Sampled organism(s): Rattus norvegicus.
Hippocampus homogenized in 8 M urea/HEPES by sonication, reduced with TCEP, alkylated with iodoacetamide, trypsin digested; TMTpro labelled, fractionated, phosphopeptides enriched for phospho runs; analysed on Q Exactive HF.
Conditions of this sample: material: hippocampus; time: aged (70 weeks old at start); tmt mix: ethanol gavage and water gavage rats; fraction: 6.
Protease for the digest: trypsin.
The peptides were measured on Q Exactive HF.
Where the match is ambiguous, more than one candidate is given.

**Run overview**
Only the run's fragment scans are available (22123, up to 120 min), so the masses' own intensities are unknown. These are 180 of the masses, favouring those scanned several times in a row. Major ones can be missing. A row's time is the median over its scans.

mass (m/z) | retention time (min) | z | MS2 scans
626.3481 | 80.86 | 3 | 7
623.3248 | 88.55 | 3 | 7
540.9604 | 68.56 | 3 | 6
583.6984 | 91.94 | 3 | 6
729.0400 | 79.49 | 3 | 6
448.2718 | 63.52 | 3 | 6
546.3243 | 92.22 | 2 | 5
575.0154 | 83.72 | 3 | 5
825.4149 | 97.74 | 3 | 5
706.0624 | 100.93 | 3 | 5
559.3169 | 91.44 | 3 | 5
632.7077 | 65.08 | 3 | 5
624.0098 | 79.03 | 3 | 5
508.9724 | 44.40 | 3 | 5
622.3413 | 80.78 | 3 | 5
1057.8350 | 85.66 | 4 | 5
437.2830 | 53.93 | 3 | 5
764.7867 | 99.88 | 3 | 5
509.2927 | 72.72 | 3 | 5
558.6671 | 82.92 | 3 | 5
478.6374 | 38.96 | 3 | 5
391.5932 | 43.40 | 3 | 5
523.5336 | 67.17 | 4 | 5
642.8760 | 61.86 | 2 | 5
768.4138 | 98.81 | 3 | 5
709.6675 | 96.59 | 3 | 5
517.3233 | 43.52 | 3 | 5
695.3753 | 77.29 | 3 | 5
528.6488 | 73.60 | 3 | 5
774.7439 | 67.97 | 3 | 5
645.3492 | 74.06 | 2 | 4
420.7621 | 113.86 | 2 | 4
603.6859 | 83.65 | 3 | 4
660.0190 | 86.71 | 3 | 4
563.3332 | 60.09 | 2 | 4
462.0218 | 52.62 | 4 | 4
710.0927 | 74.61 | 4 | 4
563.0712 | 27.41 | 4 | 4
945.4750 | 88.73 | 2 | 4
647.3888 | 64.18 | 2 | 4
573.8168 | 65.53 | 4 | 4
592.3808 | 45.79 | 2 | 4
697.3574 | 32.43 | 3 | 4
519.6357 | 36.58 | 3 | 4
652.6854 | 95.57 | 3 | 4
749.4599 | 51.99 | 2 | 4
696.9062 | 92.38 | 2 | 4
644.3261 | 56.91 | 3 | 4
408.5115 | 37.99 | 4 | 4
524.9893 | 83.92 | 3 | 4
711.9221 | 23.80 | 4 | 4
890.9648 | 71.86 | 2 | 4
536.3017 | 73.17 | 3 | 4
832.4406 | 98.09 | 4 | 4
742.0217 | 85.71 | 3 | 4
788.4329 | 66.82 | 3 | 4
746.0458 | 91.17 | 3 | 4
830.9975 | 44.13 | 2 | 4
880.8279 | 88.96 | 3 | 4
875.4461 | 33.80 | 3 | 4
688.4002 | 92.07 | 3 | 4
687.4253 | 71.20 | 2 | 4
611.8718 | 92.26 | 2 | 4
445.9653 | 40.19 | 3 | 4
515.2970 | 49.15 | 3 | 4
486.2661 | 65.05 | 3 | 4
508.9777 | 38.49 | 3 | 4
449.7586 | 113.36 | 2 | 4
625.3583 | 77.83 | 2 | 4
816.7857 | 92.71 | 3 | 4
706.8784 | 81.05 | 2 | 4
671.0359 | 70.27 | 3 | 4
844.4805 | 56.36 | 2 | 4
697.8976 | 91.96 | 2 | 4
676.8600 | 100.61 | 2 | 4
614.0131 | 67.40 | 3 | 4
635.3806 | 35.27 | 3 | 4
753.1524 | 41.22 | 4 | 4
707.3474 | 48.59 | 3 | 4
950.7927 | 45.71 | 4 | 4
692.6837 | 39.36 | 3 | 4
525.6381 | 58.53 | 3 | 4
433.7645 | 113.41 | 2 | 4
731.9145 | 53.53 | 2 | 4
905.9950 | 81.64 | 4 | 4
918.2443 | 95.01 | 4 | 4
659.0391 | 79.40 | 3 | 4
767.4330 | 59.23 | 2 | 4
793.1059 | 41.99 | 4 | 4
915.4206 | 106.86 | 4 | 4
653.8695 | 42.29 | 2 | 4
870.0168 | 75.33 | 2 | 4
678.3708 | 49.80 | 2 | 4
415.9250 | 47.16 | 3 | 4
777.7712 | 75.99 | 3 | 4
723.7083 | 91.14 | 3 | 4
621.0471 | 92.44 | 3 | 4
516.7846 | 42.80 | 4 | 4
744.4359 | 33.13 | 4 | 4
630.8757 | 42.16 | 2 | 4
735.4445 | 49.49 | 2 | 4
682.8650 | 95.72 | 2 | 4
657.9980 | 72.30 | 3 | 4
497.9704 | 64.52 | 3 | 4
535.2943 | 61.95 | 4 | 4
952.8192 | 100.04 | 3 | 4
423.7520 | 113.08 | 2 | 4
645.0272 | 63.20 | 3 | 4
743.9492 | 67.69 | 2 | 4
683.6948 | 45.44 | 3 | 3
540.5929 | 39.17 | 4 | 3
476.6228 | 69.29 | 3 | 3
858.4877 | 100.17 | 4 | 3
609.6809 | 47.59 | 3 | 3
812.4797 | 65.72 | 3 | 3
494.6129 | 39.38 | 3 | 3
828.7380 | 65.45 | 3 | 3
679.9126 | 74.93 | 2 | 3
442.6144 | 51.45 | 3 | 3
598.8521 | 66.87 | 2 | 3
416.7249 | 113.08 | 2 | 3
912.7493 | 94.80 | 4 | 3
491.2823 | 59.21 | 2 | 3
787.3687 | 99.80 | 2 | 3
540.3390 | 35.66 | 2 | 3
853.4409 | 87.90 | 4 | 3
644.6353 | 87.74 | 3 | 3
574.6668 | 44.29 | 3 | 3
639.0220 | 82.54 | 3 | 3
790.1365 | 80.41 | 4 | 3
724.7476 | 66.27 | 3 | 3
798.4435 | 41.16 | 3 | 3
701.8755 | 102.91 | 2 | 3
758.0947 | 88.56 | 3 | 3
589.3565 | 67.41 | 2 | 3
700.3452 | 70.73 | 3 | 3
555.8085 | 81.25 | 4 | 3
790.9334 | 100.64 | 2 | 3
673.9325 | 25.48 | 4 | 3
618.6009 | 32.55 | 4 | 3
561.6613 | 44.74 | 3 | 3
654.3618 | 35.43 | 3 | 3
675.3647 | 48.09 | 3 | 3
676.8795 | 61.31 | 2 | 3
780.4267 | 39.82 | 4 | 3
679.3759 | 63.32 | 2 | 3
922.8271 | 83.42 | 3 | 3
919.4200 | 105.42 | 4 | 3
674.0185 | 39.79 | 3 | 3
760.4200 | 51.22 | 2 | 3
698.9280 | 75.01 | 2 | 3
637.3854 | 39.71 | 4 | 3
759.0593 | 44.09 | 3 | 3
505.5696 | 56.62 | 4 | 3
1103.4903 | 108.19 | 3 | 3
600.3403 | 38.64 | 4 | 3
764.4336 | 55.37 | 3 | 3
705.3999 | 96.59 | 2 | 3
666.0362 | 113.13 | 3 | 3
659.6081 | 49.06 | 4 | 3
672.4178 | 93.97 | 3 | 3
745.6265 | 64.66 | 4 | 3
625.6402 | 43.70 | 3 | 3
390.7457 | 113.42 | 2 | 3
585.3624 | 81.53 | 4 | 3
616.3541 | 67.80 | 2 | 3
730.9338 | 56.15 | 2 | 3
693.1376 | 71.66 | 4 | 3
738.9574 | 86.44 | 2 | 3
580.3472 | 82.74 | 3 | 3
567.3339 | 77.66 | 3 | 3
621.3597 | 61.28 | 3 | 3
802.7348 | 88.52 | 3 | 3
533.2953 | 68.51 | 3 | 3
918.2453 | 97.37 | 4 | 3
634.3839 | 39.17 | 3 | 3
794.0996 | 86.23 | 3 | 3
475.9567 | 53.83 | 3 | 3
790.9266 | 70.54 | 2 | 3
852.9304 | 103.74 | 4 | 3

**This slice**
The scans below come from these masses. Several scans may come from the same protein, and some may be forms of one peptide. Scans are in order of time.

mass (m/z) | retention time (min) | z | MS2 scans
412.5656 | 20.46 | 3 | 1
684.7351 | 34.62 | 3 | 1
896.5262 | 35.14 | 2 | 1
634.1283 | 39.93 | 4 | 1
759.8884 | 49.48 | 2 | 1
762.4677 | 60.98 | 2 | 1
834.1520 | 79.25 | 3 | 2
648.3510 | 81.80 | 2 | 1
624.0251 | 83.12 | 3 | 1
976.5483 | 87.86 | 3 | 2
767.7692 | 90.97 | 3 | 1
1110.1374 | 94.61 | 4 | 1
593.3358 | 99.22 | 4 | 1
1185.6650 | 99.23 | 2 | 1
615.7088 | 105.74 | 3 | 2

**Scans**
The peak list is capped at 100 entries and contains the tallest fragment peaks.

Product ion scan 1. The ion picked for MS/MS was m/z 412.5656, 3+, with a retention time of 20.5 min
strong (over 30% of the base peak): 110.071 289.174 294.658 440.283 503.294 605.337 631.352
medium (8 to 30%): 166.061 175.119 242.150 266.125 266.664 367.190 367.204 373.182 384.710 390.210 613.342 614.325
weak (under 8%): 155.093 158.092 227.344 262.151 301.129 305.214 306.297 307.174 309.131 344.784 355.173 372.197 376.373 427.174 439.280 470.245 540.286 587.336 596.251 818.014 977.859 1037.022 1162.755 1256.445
Possible sequences:
1) [TMTpro]-YHQLQSR 99%
From: SLIT-ROBO Rho GTPase activating protein 3 (Srgap3, A0A8I6GHT9)
Peak annotations:
  175.119 y(1)
  262.151 y(2)
  390.210 y(3)
  503.294 y(4)
  631.352 y(5)
  384.710 y(6) 2+
  605.337 b(2)
  367.204 b(3) 2+
  158.092 y(1)-NH3
  372.197 y(3)-H2O
  373.182 y(3)-NH3
  613.342 y(5)-H2O
  614.325 y(5)-NH3
  307.174 y(5)-H2O 2+
  440.283 a(1)
  242.150 int(QL)
  266.125 int(HQ)
  110.071 imm(H)
  305.214 intact tag

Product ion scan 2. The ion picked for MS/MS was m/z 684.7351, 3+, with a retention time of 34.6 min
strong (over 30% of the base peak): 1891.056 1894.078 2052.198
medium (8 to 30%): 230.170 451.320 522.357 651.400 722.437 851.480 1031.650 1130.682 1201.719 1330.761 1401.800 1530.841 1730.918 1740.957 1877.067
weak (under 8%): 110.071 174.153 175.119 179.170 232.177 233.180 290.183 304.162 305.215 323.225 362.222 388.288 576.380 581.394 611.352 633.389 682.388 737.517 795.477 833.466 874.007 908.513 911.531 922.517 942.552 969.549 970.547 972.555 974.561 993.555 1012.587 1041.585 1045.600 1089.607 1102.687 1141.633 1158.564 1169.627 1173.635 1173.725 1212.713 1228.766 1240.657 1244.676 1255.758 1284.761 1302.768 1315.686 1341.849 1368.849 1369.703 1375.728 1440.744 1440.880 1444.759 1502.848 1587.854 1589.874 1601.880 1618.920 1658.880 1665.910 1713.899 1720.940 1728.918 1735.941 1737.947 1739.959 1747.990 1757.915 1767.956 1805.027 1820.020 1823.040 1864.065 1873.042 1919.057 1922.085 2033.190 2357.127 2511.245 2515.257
Possible sequences:
1) [TMTpro]-K[TMTpro]GD[Dehydrated]APAAEAEAK[TMTpro] 85%
From: Neuromodulin (Gap43, P07936)
Peak annotations:
  451.320 y(1)
  522.357 y(2)
  651.400 y(3)
  722.437 y(4)
  851.480 y(5)
  922.517 y(6)
  993.555 y(7)
  1315.686 y(11)
  737.517 b(1)
  1130.682 b(6)
  1201.719 b(7)
  1330.761 b(8)
  1401.800 b(9)
  1530.841 b(10)
  1601.880 b(11)
  633.389 y(3)-H2O
  833.466 y(5)-H2O
  1240.657 y(10)-H2O
  1102.687 a(6)
  1173.725 a(7)
  1302.768 a(8)
  1502.848 a(10)
  2052.198 prec
  305.215 intact tag

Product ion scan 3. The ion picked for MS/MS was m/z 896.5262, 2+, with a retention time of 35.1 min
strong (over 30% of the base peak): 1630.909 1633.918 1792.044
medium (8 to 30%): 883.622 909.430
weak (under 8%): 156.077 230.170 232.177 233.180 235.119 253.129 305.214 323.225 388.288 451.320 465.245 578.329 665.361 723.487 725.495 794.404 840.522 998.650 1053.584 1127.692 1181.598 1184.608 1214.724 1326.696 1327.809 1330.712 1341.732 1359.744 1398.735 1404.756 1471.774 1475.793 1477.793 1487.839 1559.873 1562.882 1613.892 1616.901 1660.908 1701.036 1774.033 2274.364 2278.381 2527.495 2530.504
Possible sequences:
1) [TMTpro]-C[Carbamidomethyl]LSEDK[TMTpro]K[TMTpro] 90%
From: Cofilin-1 (Cfl1, P45592)
Peak annotations:
  451.320 y(1)
  883.622 y(2)
  998.650 y(3)
  1127.692 y(4)
  1214.724 y(5)
  1327.809 y(6)
  465.245 b(1)
  578.329 b(2)
  665.361 b(3)
  794.404 b(4)
  909.430 b(5)
  1341.732 b(6)
  1792.044 prec
  305.214 intact tag

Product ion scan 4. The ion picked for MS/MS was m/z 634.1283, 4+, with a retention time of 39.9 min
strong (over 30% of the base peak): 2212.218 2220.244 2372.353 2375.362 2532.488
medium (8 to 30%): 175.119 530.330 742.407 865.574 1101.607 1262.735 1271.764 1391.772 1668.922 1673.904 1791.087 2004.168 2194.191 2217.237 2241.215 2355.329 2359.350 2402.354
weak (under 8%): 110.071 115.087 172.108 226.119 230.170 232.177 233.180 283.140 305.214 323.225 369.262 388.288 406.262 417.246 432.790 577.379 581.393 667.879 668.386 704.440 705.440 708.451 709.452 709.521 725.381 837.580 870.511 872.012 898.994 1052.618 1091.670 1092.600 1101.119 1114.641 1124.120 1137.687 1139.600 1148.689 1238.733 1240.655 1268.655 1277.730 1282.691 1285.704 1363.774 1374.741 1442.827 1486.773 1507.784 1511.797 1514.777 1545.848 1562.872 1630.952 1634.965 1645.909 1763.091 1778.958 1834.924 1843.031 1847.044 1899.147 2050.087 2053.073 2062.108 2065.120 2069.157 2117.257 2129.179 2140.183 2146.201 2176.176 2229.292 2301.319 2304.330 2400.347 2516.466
Possible sequences:
1) [TMTpro]-K[TMTpro]QPEGNPK[TMTpro]PDIIER 99%
From: FAT atypical cadherin 4 (Fat4, D3ZEH1)
Peak annotations:
  175.119 y(1)
  417.246 y(3)
  530.330 y(4)
  742.407 y(6)
  1271.764 y(8)
  1442.827 y(10)
  1668.922 y(12)
  898.994 y(13) 2+
  369.262 b(1) 2+
  865.574 b(2)
  1091.670 b(4)
  1148.689 b(5)
  1262.735 b(6)
  2004.168 b(10)
  2117.257 b(11)
  725.381 y(6)-NH3
  1778.958 y(13)-H2O
  709.521 a(1)
  837.580 a(2)
  305.214 intact tag

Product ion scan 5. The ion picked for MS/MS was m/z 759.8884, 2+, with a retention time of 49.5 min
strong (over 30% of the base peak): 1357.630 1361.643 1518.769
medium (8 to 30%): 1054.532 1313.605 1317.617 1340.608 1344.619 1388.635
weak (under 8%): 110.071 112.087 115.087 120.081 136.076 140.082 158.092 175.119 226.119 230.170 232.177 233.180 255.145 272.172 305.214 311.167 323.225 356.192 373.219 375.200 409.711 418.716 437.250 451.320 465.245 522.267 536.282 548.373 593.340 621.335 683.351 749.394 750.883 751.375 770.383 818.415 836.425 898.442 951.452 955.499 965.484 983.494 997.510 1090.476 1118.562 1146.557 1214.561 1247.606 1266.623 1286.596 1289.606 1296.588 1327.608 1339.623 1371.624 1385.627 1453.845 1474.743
Possible sequences:
1) [TMTpro]-C[Carbamidomethyl]GVQSFYTPR 99%
From: Centromere protein V (Cenpv, D4A9A3)
Peak annotations:
  175.119 y(1)
  272.172 y(2)
  373.219 y(3)
  536.282 y(4)
  683.351 y(5)
  770.383 y(6)
  898.442 y(7)
  997.510 y(8)
  1054.532 y(9)
  465.245 b(1)
  522.267 b(2)
  621.335 b(3)
  749.394 b(4)
  836.425 b(5)
  983.494 b(6)
  1146.557 b(7)
  1247.606 b(8)
  158.092 y(1)-NH3
  255.145 y(2)-NH3
  356.192 y(3)-NH3
  818.415 b(5)-H2O
  965.484 b(6)-H2O
  437.250 a(1)
  593.340 a(3)
  955.499 a(6)
  1118.562 a(7)
  750.883 prec-H2O 2+
  751.375 prec-NH3 2+
  1518.769 prec
  112.087 imm(R-NH3)
  120.081 imm(F)
  136.076 imm(Y)
  305.214 intact tag

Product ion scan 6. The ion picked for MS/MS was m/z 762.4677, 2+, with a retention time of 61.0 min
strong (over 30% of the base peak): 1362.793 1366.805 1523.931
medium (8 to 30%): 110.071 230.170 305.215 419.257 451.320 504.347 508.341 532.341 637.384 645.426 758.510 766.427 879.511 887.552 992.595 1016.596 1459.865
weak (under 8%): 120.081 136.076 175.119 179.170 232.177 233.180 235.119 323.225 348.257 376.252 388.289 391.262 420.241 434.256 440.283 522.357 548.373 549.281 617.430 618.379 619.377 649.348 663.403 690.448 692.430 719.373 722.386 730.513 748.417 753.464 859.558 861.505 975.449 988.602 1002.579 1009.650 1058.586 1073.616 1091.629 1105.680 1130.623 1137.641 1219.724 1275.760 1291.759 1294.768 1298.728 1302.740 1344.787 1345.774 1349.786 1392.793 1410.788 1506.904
Possible sequences:
1) [TMTpro]-NIILEEGK[TMTpro] 99%
From: Cofilin-1 (Cfl1, P45592)
Peak annotations:
  451.320 y(1)
  508.341 y(2)
  637.384 y(3)
  766.427 y(4)
  879.511 y(5)
  992.595 y(6)
  1105.680 y(7)
  419.257 b(1)
  532.341 b(2)
  645.426 b(3)
  758.510 b(4)
  887.552 b(5)
  1016.596 b(6)
  1073.616 b(7)
  619.377 y(3)-H2O
  748.417 y(4)-H2O
  861.505 y(5)-H2O
  391.262 a(1)
  504.347 a(2)
  617.430 a(3)
  730.513 a(4)
  859.558 a(5)
  988.602 a(6)
  753.464 prec-H2O 2+
  1523.931 prec
  305.215 intact tag

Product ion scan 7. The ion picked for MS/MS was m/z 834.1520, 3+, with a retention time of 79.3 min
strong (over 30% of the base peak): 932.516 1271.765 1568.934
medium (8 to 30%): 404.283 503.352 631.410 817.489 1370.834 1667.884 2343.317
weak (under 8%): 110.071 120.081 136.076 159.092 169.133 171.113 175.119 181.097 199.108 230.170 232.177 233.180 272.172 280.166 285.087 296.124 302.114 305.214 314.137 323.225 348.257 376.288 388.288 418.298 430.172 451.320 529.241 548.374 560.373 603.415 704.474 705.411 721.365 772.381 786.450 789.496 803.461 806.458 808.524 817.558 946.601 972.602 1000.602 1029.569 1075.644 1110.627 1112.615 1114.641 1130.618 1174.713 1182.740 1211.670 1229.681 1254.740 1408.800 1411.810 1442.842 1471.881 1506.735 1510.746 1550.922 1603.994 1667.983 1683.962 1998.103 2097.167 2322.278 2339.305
Possible sequences:
1) [TMTpro]-VVGAWDPTVPVEEIK[TMTpro]PR 99%
From: Glutathione peroxidase (Gpx7, A0A8I6ARN0)
Peak annotations:
  175.119 y(1)
  272.172 y(2)
  704.474 y(3)
  817.558 y(4)
  946.601 y(5)
  1075.644 y(6)
  1174.713 y(7)
  1271.765 y(8)
  1370.834 y(9)
  1471.881 y(10)
  1568.934 y(11)
  1683.962 y(12)
  1998.103 y(15)
  2097.167 y(16)
  404.283 b(1)
  503.352 b(2)
  560.373 b(3)
  631.410 b(4)
  817.489 b(5)
  932.516 b(6)
  1029.569 b(7)
  1130.618 b(8)
  1229.681 b(9)
  1254.740 y(8)-NH3
  1550.922 y(11)-H2O
  1112.615 b(8)-H2O
  1211.670 b(9)-H2O
  376.288 a(1)
  603.415 a(4)
  789.496 a(5)
  171.113 int(PT-CO)
  181.097 int(PT-H2O)
  199.108 int(PT)
  296.124 int(DPT-H2O)
  302.114 int(WD)
  314.137 int(DPT)
  430.172 int(GAWD)
  1000.602 int(PVEEIK[TMTpro])
  159.092 imm(W)
  305.214 intact tag

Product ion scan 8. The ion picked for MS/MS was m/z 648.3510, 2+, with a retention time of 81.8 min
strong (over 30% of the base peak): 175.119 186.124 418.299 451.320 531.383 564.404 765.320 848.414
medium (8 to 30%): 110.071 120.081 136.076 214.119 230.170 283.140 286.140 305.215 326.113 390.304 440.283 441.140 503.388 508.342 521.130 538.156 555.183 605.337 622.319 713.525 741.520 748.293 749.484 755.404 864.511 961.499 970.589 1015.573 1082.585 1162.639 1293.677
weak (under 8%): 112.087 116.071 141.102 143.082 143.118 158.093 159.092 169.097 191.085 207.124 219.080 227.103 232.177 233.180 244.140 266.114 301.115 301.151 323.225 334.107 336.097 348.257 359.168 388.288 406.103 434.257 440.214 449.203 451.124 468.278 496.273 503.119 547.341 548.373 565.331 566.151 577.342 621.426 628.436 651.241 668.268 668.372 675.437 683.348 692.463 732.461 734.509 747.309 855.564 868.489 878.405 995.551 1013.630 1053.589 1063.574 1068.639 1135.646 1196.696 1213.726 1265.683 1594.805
Possible sequences:
1) [TMTpro]-LLPLNDC[Trioxidation]R 90%
From: a variant or close relative of Cofilin-1 (Cfl1, P45592)
Peak annotations:
  175.119 y(1)
  326.113 y(2)
  441.140 y(3)
  555.183 y(4)
  668.268 y(5)
  765.320 y(6)
  878.405 y(7)
  418.299 b(1)
  531.383 b(2)
  628.436 b(3)
  741.520 b(4)
  855.564 b(5)
  970.589 b(6)
  158.093 y(1)-NH3
  538.156 y(4)-NH3
  651.241 y(5)-NH3
  747.309 y(6)-H2O
  748.293 y(6)-NH3
  390.304 a(1)
  503.388 a(2)
  713.525 a(4)
  440.214 int(PLND)
  112.087 imm(R-NH3)
  305.215 intact tag

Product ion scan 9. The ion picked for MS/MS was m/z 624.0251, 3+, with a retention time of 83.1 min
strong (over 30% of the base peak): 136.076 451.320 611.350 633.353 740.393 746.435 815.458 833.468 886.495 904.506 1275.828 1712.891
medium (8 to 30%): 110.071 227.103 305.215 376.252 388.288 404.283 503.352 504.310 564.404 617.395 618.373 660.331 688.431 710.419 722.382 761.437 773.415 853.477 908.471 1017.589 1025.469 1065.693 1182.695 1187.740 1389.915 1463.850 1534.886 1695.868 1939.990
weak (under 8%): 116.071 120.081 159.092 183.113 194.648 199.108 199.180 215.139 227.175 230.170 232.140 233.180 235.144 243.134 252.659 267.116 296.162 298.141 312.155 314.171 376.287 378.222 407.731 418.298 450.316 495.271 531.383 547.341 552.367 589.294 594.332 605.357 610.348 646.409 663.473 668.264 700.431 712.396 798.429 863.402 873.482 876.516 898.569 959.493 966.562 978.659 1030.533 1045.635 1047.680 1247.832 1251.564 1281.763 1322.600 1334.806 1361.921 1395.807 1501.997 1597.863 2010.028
Possible sequences:
1) [TMTpro]-AQELSALLEC[Carbamidomethyl]K[TMTpro] 99%
From: Haloacid dehalogenase like hydrolase domain containing 5 (Hdhd5, D3ZQB6)
Peak annotations:
  451.320 y(1)
  611.350 y(2)
  740.393 y(3)
  853.477 y(4)
  966.562 y(5)
  376.252 b(1)
  504.310 b(2)
  633.353 b(3)
  746.435 b(4)
  833.468 b(5)
  904.506 b(6)
  1017.589 b(7)
  722.382 y(3)-H2O
  815.458 b(5)-H2O
  886.495 b(6)-H2O
  605.357 a(3)
  876.516 a(6)
  199.180 int(LL-CO)
  215.139 int(EL-CO)
  227.175 int(LL)
  243.134 int(EL)
  305.215 intact tag

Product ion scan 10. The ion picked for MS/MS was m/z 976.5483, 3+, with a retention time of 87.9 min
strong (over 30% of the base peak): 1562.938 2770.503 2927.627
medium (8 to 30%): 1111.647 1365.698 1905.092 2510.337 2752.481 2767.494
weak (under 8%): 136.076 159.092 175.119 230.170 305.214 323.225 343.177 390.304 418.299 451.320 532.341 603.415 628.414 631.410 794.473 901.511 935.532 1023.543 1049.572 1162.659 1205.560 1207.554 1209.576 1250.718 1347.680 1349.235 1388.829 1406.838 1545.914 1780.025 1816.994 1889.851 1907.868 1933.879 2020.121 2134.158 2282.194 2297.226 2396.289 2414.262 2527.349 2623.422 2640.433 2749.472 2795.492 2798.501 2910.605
Possible sequences:
1) [TMTpro]-INVYNDLNDPVVRPLGSENLLLR 99%
From: Phospholipid-transporting ATPase (Atp11a, D4A7K5)
Peak annotations:
  175.119 y(1)
  628.414 y(5)
  901.511 y(8)
  1111.647 y(10)
  1562.938 y(14)
  1905.092 y(17)
  2020.121 y(18)
  2134.158 y(19)
  2297.226 y(20)
  2396.289 y(21)
  2510.337 y(22)
  418.299 b(1)
  532.341 b(2)
  631.410 b(3)
  794.473 b(4)
  1023.543 b(6)
  1365.698 b(9)
  1816.994 b(13)
  2414.262 b(19)
  2527.349 b(20)
  2640.433 b(21)
  1250.718 y(11)-NH3
  1545.914 y(14)-NH3
  1347.680 b(9)-H2O
  2282.194 b(18)-H2O
  2623.422 b(21)-NH3
  390.304 a(1)
  603.415 a(3)
  2927.627 prec
  136.076 imm(Y)
  305.214 intact tag

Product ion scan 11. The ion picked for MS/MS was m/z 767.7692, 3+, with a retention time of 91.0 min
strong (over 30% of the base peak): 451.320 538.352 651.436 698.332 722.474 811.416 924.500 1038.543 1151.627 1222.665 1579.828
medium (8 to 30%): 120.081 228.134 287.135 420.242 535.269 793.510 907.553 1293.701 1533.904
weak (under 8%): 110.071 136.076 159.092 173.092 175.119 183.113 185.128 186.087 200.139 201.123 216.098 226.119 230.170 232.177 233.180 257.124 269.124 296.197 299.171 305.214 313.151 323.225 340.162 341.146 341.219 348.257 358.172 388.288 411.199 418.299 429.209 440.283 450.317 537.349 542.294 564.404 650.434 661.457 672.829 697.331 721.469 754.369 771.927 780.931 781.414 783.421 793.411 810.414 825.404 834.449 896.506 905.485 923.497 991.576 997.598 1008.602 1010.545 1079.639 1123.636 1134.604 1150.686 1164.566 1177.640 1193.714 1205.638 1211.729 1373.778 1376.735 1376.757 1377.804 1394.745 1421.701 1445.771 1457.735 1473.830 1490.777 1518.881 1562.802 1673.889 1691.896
Possible sequences:
1) [TMTpro]-N[Deamidated]DYLLNLAATNAAISK[TMTpro] 99%
From: SLIT-ROBO Rho GTPase activating protein 3 (Srgap3, A0A8I6GHT9)
Peak annotations:
  451.320 y(1)
  538.352 y(2)
  651.436 y(3)
  722.474 y(4)
  793.510 y(5)
  907.553 y(6)
  1008.602 y(7)
  1079.639 y(8)
  1377.804 y(11)
  420.242 b(1)
  535.269 b(2)
  698.332 b(3)
  811.416 b(4)
  924.500 b(5)
  1038.543 b(6)
  1151.627 b(7)
  1222.665 b(8)
  1293.701 b(9)
  1394.745 b(10)
  1579.828 b(12)
  991.576 y(7)-NH3
  793.411 b(4)-H2O
  1134.604 b(7)-NH3
  1205.638 b(8)-NH3
  1376.735 b(10)-H2O
  1490.777 b(11)-H2O
  1562.802 b(12)-NH3
  783.421 a(4)
  896.506 a(5)
  1010.545 a(6)
  1123.636 a(7)
  173.092 int(AT)
  183.113 int(IS-H2O)
  185.128 int(LA)
  186.087 int(NA)
  200.139 int(LN-CO)
  201.123 int(IS)
  216.098 int(TN)
  228.134 int(LN)
  257.124 int(NAA)
  269.124 int(ATN-H2O)
  287.135 int(ATN)
  299.171 int(NLA)
  341.219 int(LLN)
  358.172 int(AATN)
  136.076 imm(Y)
  305.214 intact tag

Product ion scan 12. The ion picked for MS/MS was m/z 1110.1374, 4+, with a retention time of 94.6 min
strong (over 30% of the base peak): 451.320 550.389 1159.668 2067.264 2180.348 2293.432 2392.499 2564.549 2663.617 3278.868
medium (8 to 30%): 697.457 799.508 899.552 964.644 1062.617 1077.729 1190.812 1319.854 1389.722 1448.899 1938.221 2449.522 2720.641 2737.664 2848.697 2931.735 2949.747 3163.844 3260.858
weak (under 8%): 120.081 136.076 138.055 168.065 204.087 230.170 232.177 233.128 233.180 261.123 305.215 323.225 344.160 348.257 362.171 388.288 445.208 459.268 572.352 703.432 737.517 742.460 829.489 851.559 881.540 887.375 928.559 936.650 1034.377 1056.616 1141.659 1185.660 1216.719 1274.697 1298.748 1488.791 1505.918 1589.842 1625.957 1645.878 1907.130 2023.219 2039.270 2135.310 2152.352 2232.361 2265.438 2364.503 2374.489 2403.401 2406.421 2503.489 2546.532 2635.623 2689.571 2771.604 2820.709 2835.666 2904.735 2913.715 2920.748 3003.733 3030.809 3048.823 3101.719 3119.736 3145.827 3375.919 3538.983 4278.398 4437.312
Possible sequences:
1) [TMTpro]-K[TMTpro]NIILEEGK[TMTpro]EILVGDVGQTVDDPYTTFVK[TMTpro] 99%
From: Cofilin-1 (Cfl1, P45592)
Peak annotations:
  451.320 y(1)
  550.389 y(2)
  697.457 y(3)
  899.552 y(5)
  1062.617 y(6)
  1159.668 y(7)
  1274.697 y(8)
  1389.722 y(9)
  1488.791 y(10)
  1589.842 y(11)
  737.517 b(1)
  851.559 b(2)
  964.644 b(3)
  1077.729 b(4)
  1190.812 b(5)
  1319.854 b(6)
  1448.899 b(7)
  1505.918 b(8)
  1938.221 b(9)
  2067.264 b(10)
  2180.348 b(11)
  2293.432 b(12)
  2392.499 b(13)
  2449.522 b(14)
  2564.549 b(15)
  2663.617 b(16)
  2720.641 b(17)
  2848.697 b(18)
  2949.747 b(19)
  3048.823 b(20)
  3163.844 b(21)
  3278.868 b(22)
  3375.919 b(23)
  3538.983 b(24)
  881.540 y(5)-H2O
  1141.659 y(7)-H2O
  2374.489 b(13)-H2O
  2546.532 b(15)-H2O
  2931.735 b(19)-H2O
  3030.809 b(20)-H2O
  3145.827 b(21)-H2O
  3260.858 b(22)-H2O
  936.650 a(3)
  2039.270 a(10)
  2152.352 a(11)
  2265.438 a(12)
  2364.503 a(13)
  2635.623 a(16)
  2820.709 a(18)
  233.128 int(PY-CO)
  261.123 int(PY)
  344.160 int(PYT-H2O)
  362.171 int(PYT)
  120.081 imm(F)
  136.076 imm(Y)
  305.215 intact tag

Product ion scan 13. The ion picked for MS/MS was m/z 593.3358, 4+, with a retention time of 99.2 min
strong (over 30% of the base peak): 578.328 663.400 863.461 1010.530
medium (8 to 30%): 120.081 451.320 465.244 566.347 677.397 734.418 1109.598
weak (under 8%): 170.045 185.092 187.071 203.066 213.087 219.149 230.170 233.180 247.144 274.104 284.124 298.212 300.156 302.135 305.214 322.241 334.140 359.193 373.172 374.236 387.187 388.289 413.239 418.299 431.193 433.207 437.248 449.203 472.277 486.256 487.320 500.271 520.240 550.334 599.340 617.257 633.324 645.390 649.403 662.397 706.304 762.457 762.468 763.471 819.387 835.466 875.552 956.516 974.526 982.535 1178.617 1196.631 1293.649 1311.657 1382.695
Possible sequences:
1) [TMTpro]-C[Carbamidomethyl]LVGEFVSDALLVPDK[TMTpro] 99%
From: Amyloid-beta precursor protein (App, P08592)
Peak annotations:
  451.320 y(1)
  566.347 y(2)
  663.400 y(3)
  762.468 y(4)
  875.552 y(5)
  465.244 b(1)
  578.328 b(2)
  677.397 b(3)
  734.418 b(4)
  863.461 b(5)
  1010.530 b(6)
  1109.598 b(7)
  1196.631 b(8)
  1311.657 b(9)
  1382.695 b(10)
  645.390 y(3)-H2O
  1178.617 b(8)-H2O
  1293.649 b(9)-H2O
  437.248 a(1)
  550.334 a(2)
  649.403 a(3)
  835.466 a(5)
  982.535 a(6)
  185.092 int(PD-CO)
  187.071 int(GE)
  203.066 int(SD)
  213.087 int(PD)
  219.149 int(FV-CO)
  247.144 int(FV)
  274.104 int(SDA)
  284.124 int(VSD-H2O)
  298.212 int(ALL)
  300.156 int(DAL)
  302.135 int(VSD)
  334.140 int(GEF)
  373.172 int(VSDA)
  387.187 int(SDAL)
  413.239 int(DALL)
  433.207 int(VGEF)
  449.203 int(FVSD)
  120.081 imm(F)
  305.214 intact tag

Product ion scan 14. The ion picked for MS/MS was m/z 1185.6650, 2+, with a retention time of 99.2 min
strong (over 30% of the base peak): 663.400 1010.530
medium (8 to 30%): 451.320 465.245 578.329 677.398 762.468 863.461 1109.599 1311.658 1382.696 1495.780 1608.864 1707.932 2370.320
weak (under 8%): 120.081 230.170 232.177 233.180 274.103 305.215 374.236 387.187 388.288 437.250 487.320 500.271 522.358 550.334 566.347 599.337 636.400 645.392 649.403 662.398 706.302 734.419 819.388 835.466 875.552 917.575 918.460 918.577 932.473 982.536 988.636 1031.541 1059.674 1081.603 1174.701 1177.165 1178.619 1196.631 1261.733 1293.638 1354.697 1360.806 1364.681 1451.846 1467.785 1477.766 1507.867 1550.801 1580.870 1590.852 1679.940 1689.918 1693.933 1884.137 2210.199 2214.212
The same neutral mass as scan 13, in a different charge state and at about the same time. Shared peaks include that scan's b(8), b(9), b(10), y(1), y(2), y(3), y(4) and y(5).
Possible sequences:
1) [TMTpro]-C[Carbamidomethyl]LVGEFVSDALLVPDK[TMTpro] 99%
From: Amyloid-beta precursor protein (App, P08592)
Peak annotations:
  451.320 y(1)
  566.347 y(2)
  663.400 y(3)
  762.468 y(4)
  875.552 y(5)
  988.636 y(6)
  1059.674 y(7)
  1174.701 y(8)
  1261.733 y(9)
  1360.806 y(10)
  1507.867 y(11)
  1693.933 y(13)
  465.245 b(1)
  578.329 b(2)
  677.398 b(3)
  734.419 b(4)
  863.461 b(5)
  1010.530 b(6)
  1109.599 b(7)
  1196.631 b(8)
  1311.658 b(9)
  1382.696 b(10)
  1495.780 b(11)
  1608.864 b(12)
  1707.932 b(13)
  645.392 y(3)-H2O
  1178.619 b(8)-H2O
  1293.638 b(9)-H2O
  1364.681 b(10)-H2O
  1477.766 b(11)-H2O
  1590.852 b(12)-H2O
  1689.918 b(13)-H2O
  437.250 a(1)
  550.334 a(2)
  649.403 a(3)
  835.466 a(5)
  982.536 a(6)
  1081.603 a(7)
  1354.697 a(10)
  1467.785 a(11)
  1580.870 a(12)
  1679.940 a(13)
  2370.320 prec
  274.103 int(SDA)
  387.187 int(SDAL)
  120.081 imm(F)
  305.215 intact tag

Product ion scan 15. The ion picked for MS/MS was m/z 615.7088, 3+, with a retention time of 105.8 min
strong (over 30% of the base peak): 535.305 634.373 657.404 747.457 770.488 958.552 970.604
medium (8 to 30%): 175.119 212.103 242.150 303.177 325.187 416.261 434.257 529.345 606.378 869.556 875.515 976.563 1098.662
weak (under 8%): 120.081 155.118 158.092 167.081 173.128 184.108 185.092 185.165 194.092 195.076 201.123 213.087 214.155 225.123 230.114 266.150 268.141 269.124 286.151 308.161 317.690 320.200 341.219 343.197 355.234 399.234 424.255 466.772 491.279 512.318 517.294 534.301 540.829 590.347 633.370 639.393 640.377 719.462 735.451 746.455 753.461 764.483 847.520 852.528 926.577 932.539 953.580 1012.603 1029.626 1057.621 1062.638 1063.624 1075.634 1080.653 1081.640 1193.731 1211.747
Possible sequences:
1) [TMTpro]-ETVLQTVLQLIQR 99%
From: UMP-CMP kinase 2, mitochondrial (Cmpk2, D3ZC63)
Peak annotations:
  175.119 y(1)
  303.177 y(2)
  416.261 y(3)
  529.345 y(4)
  657.404 y(5)
  770.488 y(6)
  869.556 y(7)
  970.604 y(8)
  1098.662 y(9)
  1211.747 y(10)
  606.378 y(10) 2+
  434.257 b(1)
  535.305 b(2)
  634.373 b(3)
  747.457 b(4)
  875.515 b(5)
  976.563 b(6)
  1075.634 b(7)
  158.092 y(1)-NH3
  286.151 y(2)-NH3
  399.234 y(3)-NH3
  512.318 y(4)-NH3
  640.377 y(5)-NH3
  753.461 y(6)-NH3
  852.528 y(7)-NH3
  953.580 y(8)-NH3
  1080.653 y(9)-H2O
  1081.640 y(9)-NH3
  540.829 y(9)-H2O 2+
  1193.731 y(10)-H2O
  517.294 b(2)-H2O
  958.552 b(6)-H2O
  1057.621 b(7)-H2O
  719.462 a(4)
  847.520 a(5)
  173.128 int(TV-CO)
  201.123 int(TV)
  212.103 int(QT-H2O)
  214.155 int(LQ-CO)
  230.114 int(QT)
  242.150 int(LQ)
  325.187 int(LQT-H2O)
  341.219 int(VLQ)
  343.197 int(LQT)
  355.234 int(LQL)

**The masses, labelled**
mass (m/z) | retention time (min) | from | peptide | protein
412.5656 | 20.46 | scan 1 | [TMTpro]-YHQLQSR | Srgap3
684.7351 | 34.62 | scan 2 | [TMTpro]-K[TMTpro]GD[Dehydrated]APAAEAEAK[TMTpro] | Gap43
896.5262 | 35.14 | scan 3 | [TMTpro]-C[Carbamidomethyl]LSEDK[TMTpro]K[TMTpro] | Cfl1
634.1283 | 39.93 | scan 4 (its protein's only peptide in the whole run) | [TMTpro]-K[TMTpro]QPEGNPK[TMTpro]PDIIER | Fat4 (rests on one peptide)
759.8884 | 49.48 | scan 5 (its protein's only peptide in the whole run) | [TMTpro]-C[Carbamidomethyl]GVQSFYTPR | Cenpv (rests on one peptide)
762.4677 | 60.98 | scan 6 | [TMTpro]-NIILEEGK[TMTpro] | Cfl1
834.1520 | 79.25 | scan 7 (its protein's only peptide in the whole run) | [TMTpro]-VVGAWDPTVPVEEIK[TMTpro]PR | Gpx7 (rests on one peptide)
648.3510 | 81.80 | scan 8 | [TMTpro]-LLPLNDC[Trioxidation]R | a variant or close relative of Cfl1
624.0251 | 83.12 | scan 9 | [TMTpro]-AQELSALLEC[Carbamidomethyl]K[TMTpro] | Hdhd5
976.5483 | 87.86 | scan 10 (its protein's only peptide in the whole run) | [TMTpro]-INVYNDLNDPVVRPLGSENLLLR | Atp11a (rests on one peptide)
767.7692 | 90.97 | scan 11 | [TMTpro]-N[Deamidated]DYLLNLAATNAAISK[TMTpro] | Srgap3
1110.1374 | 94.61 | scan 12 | [TMTpro]-K[TMTpro]NIILEEGK[TMTpro]EILVGDVGQTVDDPYTTFVK[TMTpro] | Cfl1
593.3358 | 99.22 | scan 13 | [TMTpro]-C[Carbamidomethyl]LVGEFVSDALLVPDK[TMTpro] | App
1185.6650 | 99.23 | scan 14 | [TMTpro]-C[Carbamidomethyl]LVGEFVSDALLVPDK[TMTpro] | App
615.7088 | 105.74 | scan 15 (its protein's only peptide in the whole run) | [TMTpro]-ETVLQTVLQLIQR | Cmpk2 (rests on one peptide)

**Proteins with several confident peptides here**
- Scans 1 and 11: 2 peptides of SLIT-ROBO Rho GTPase activating protein 3 (Srgap3, A0A8I6GHT9). These scans cover residues 241-256 and 359-365 of its 1104 residues.
- Scans 3, 6, 8 and 12: 4 peptides of Cofilin-1 (Cfl1, P45592) or of its close relatives.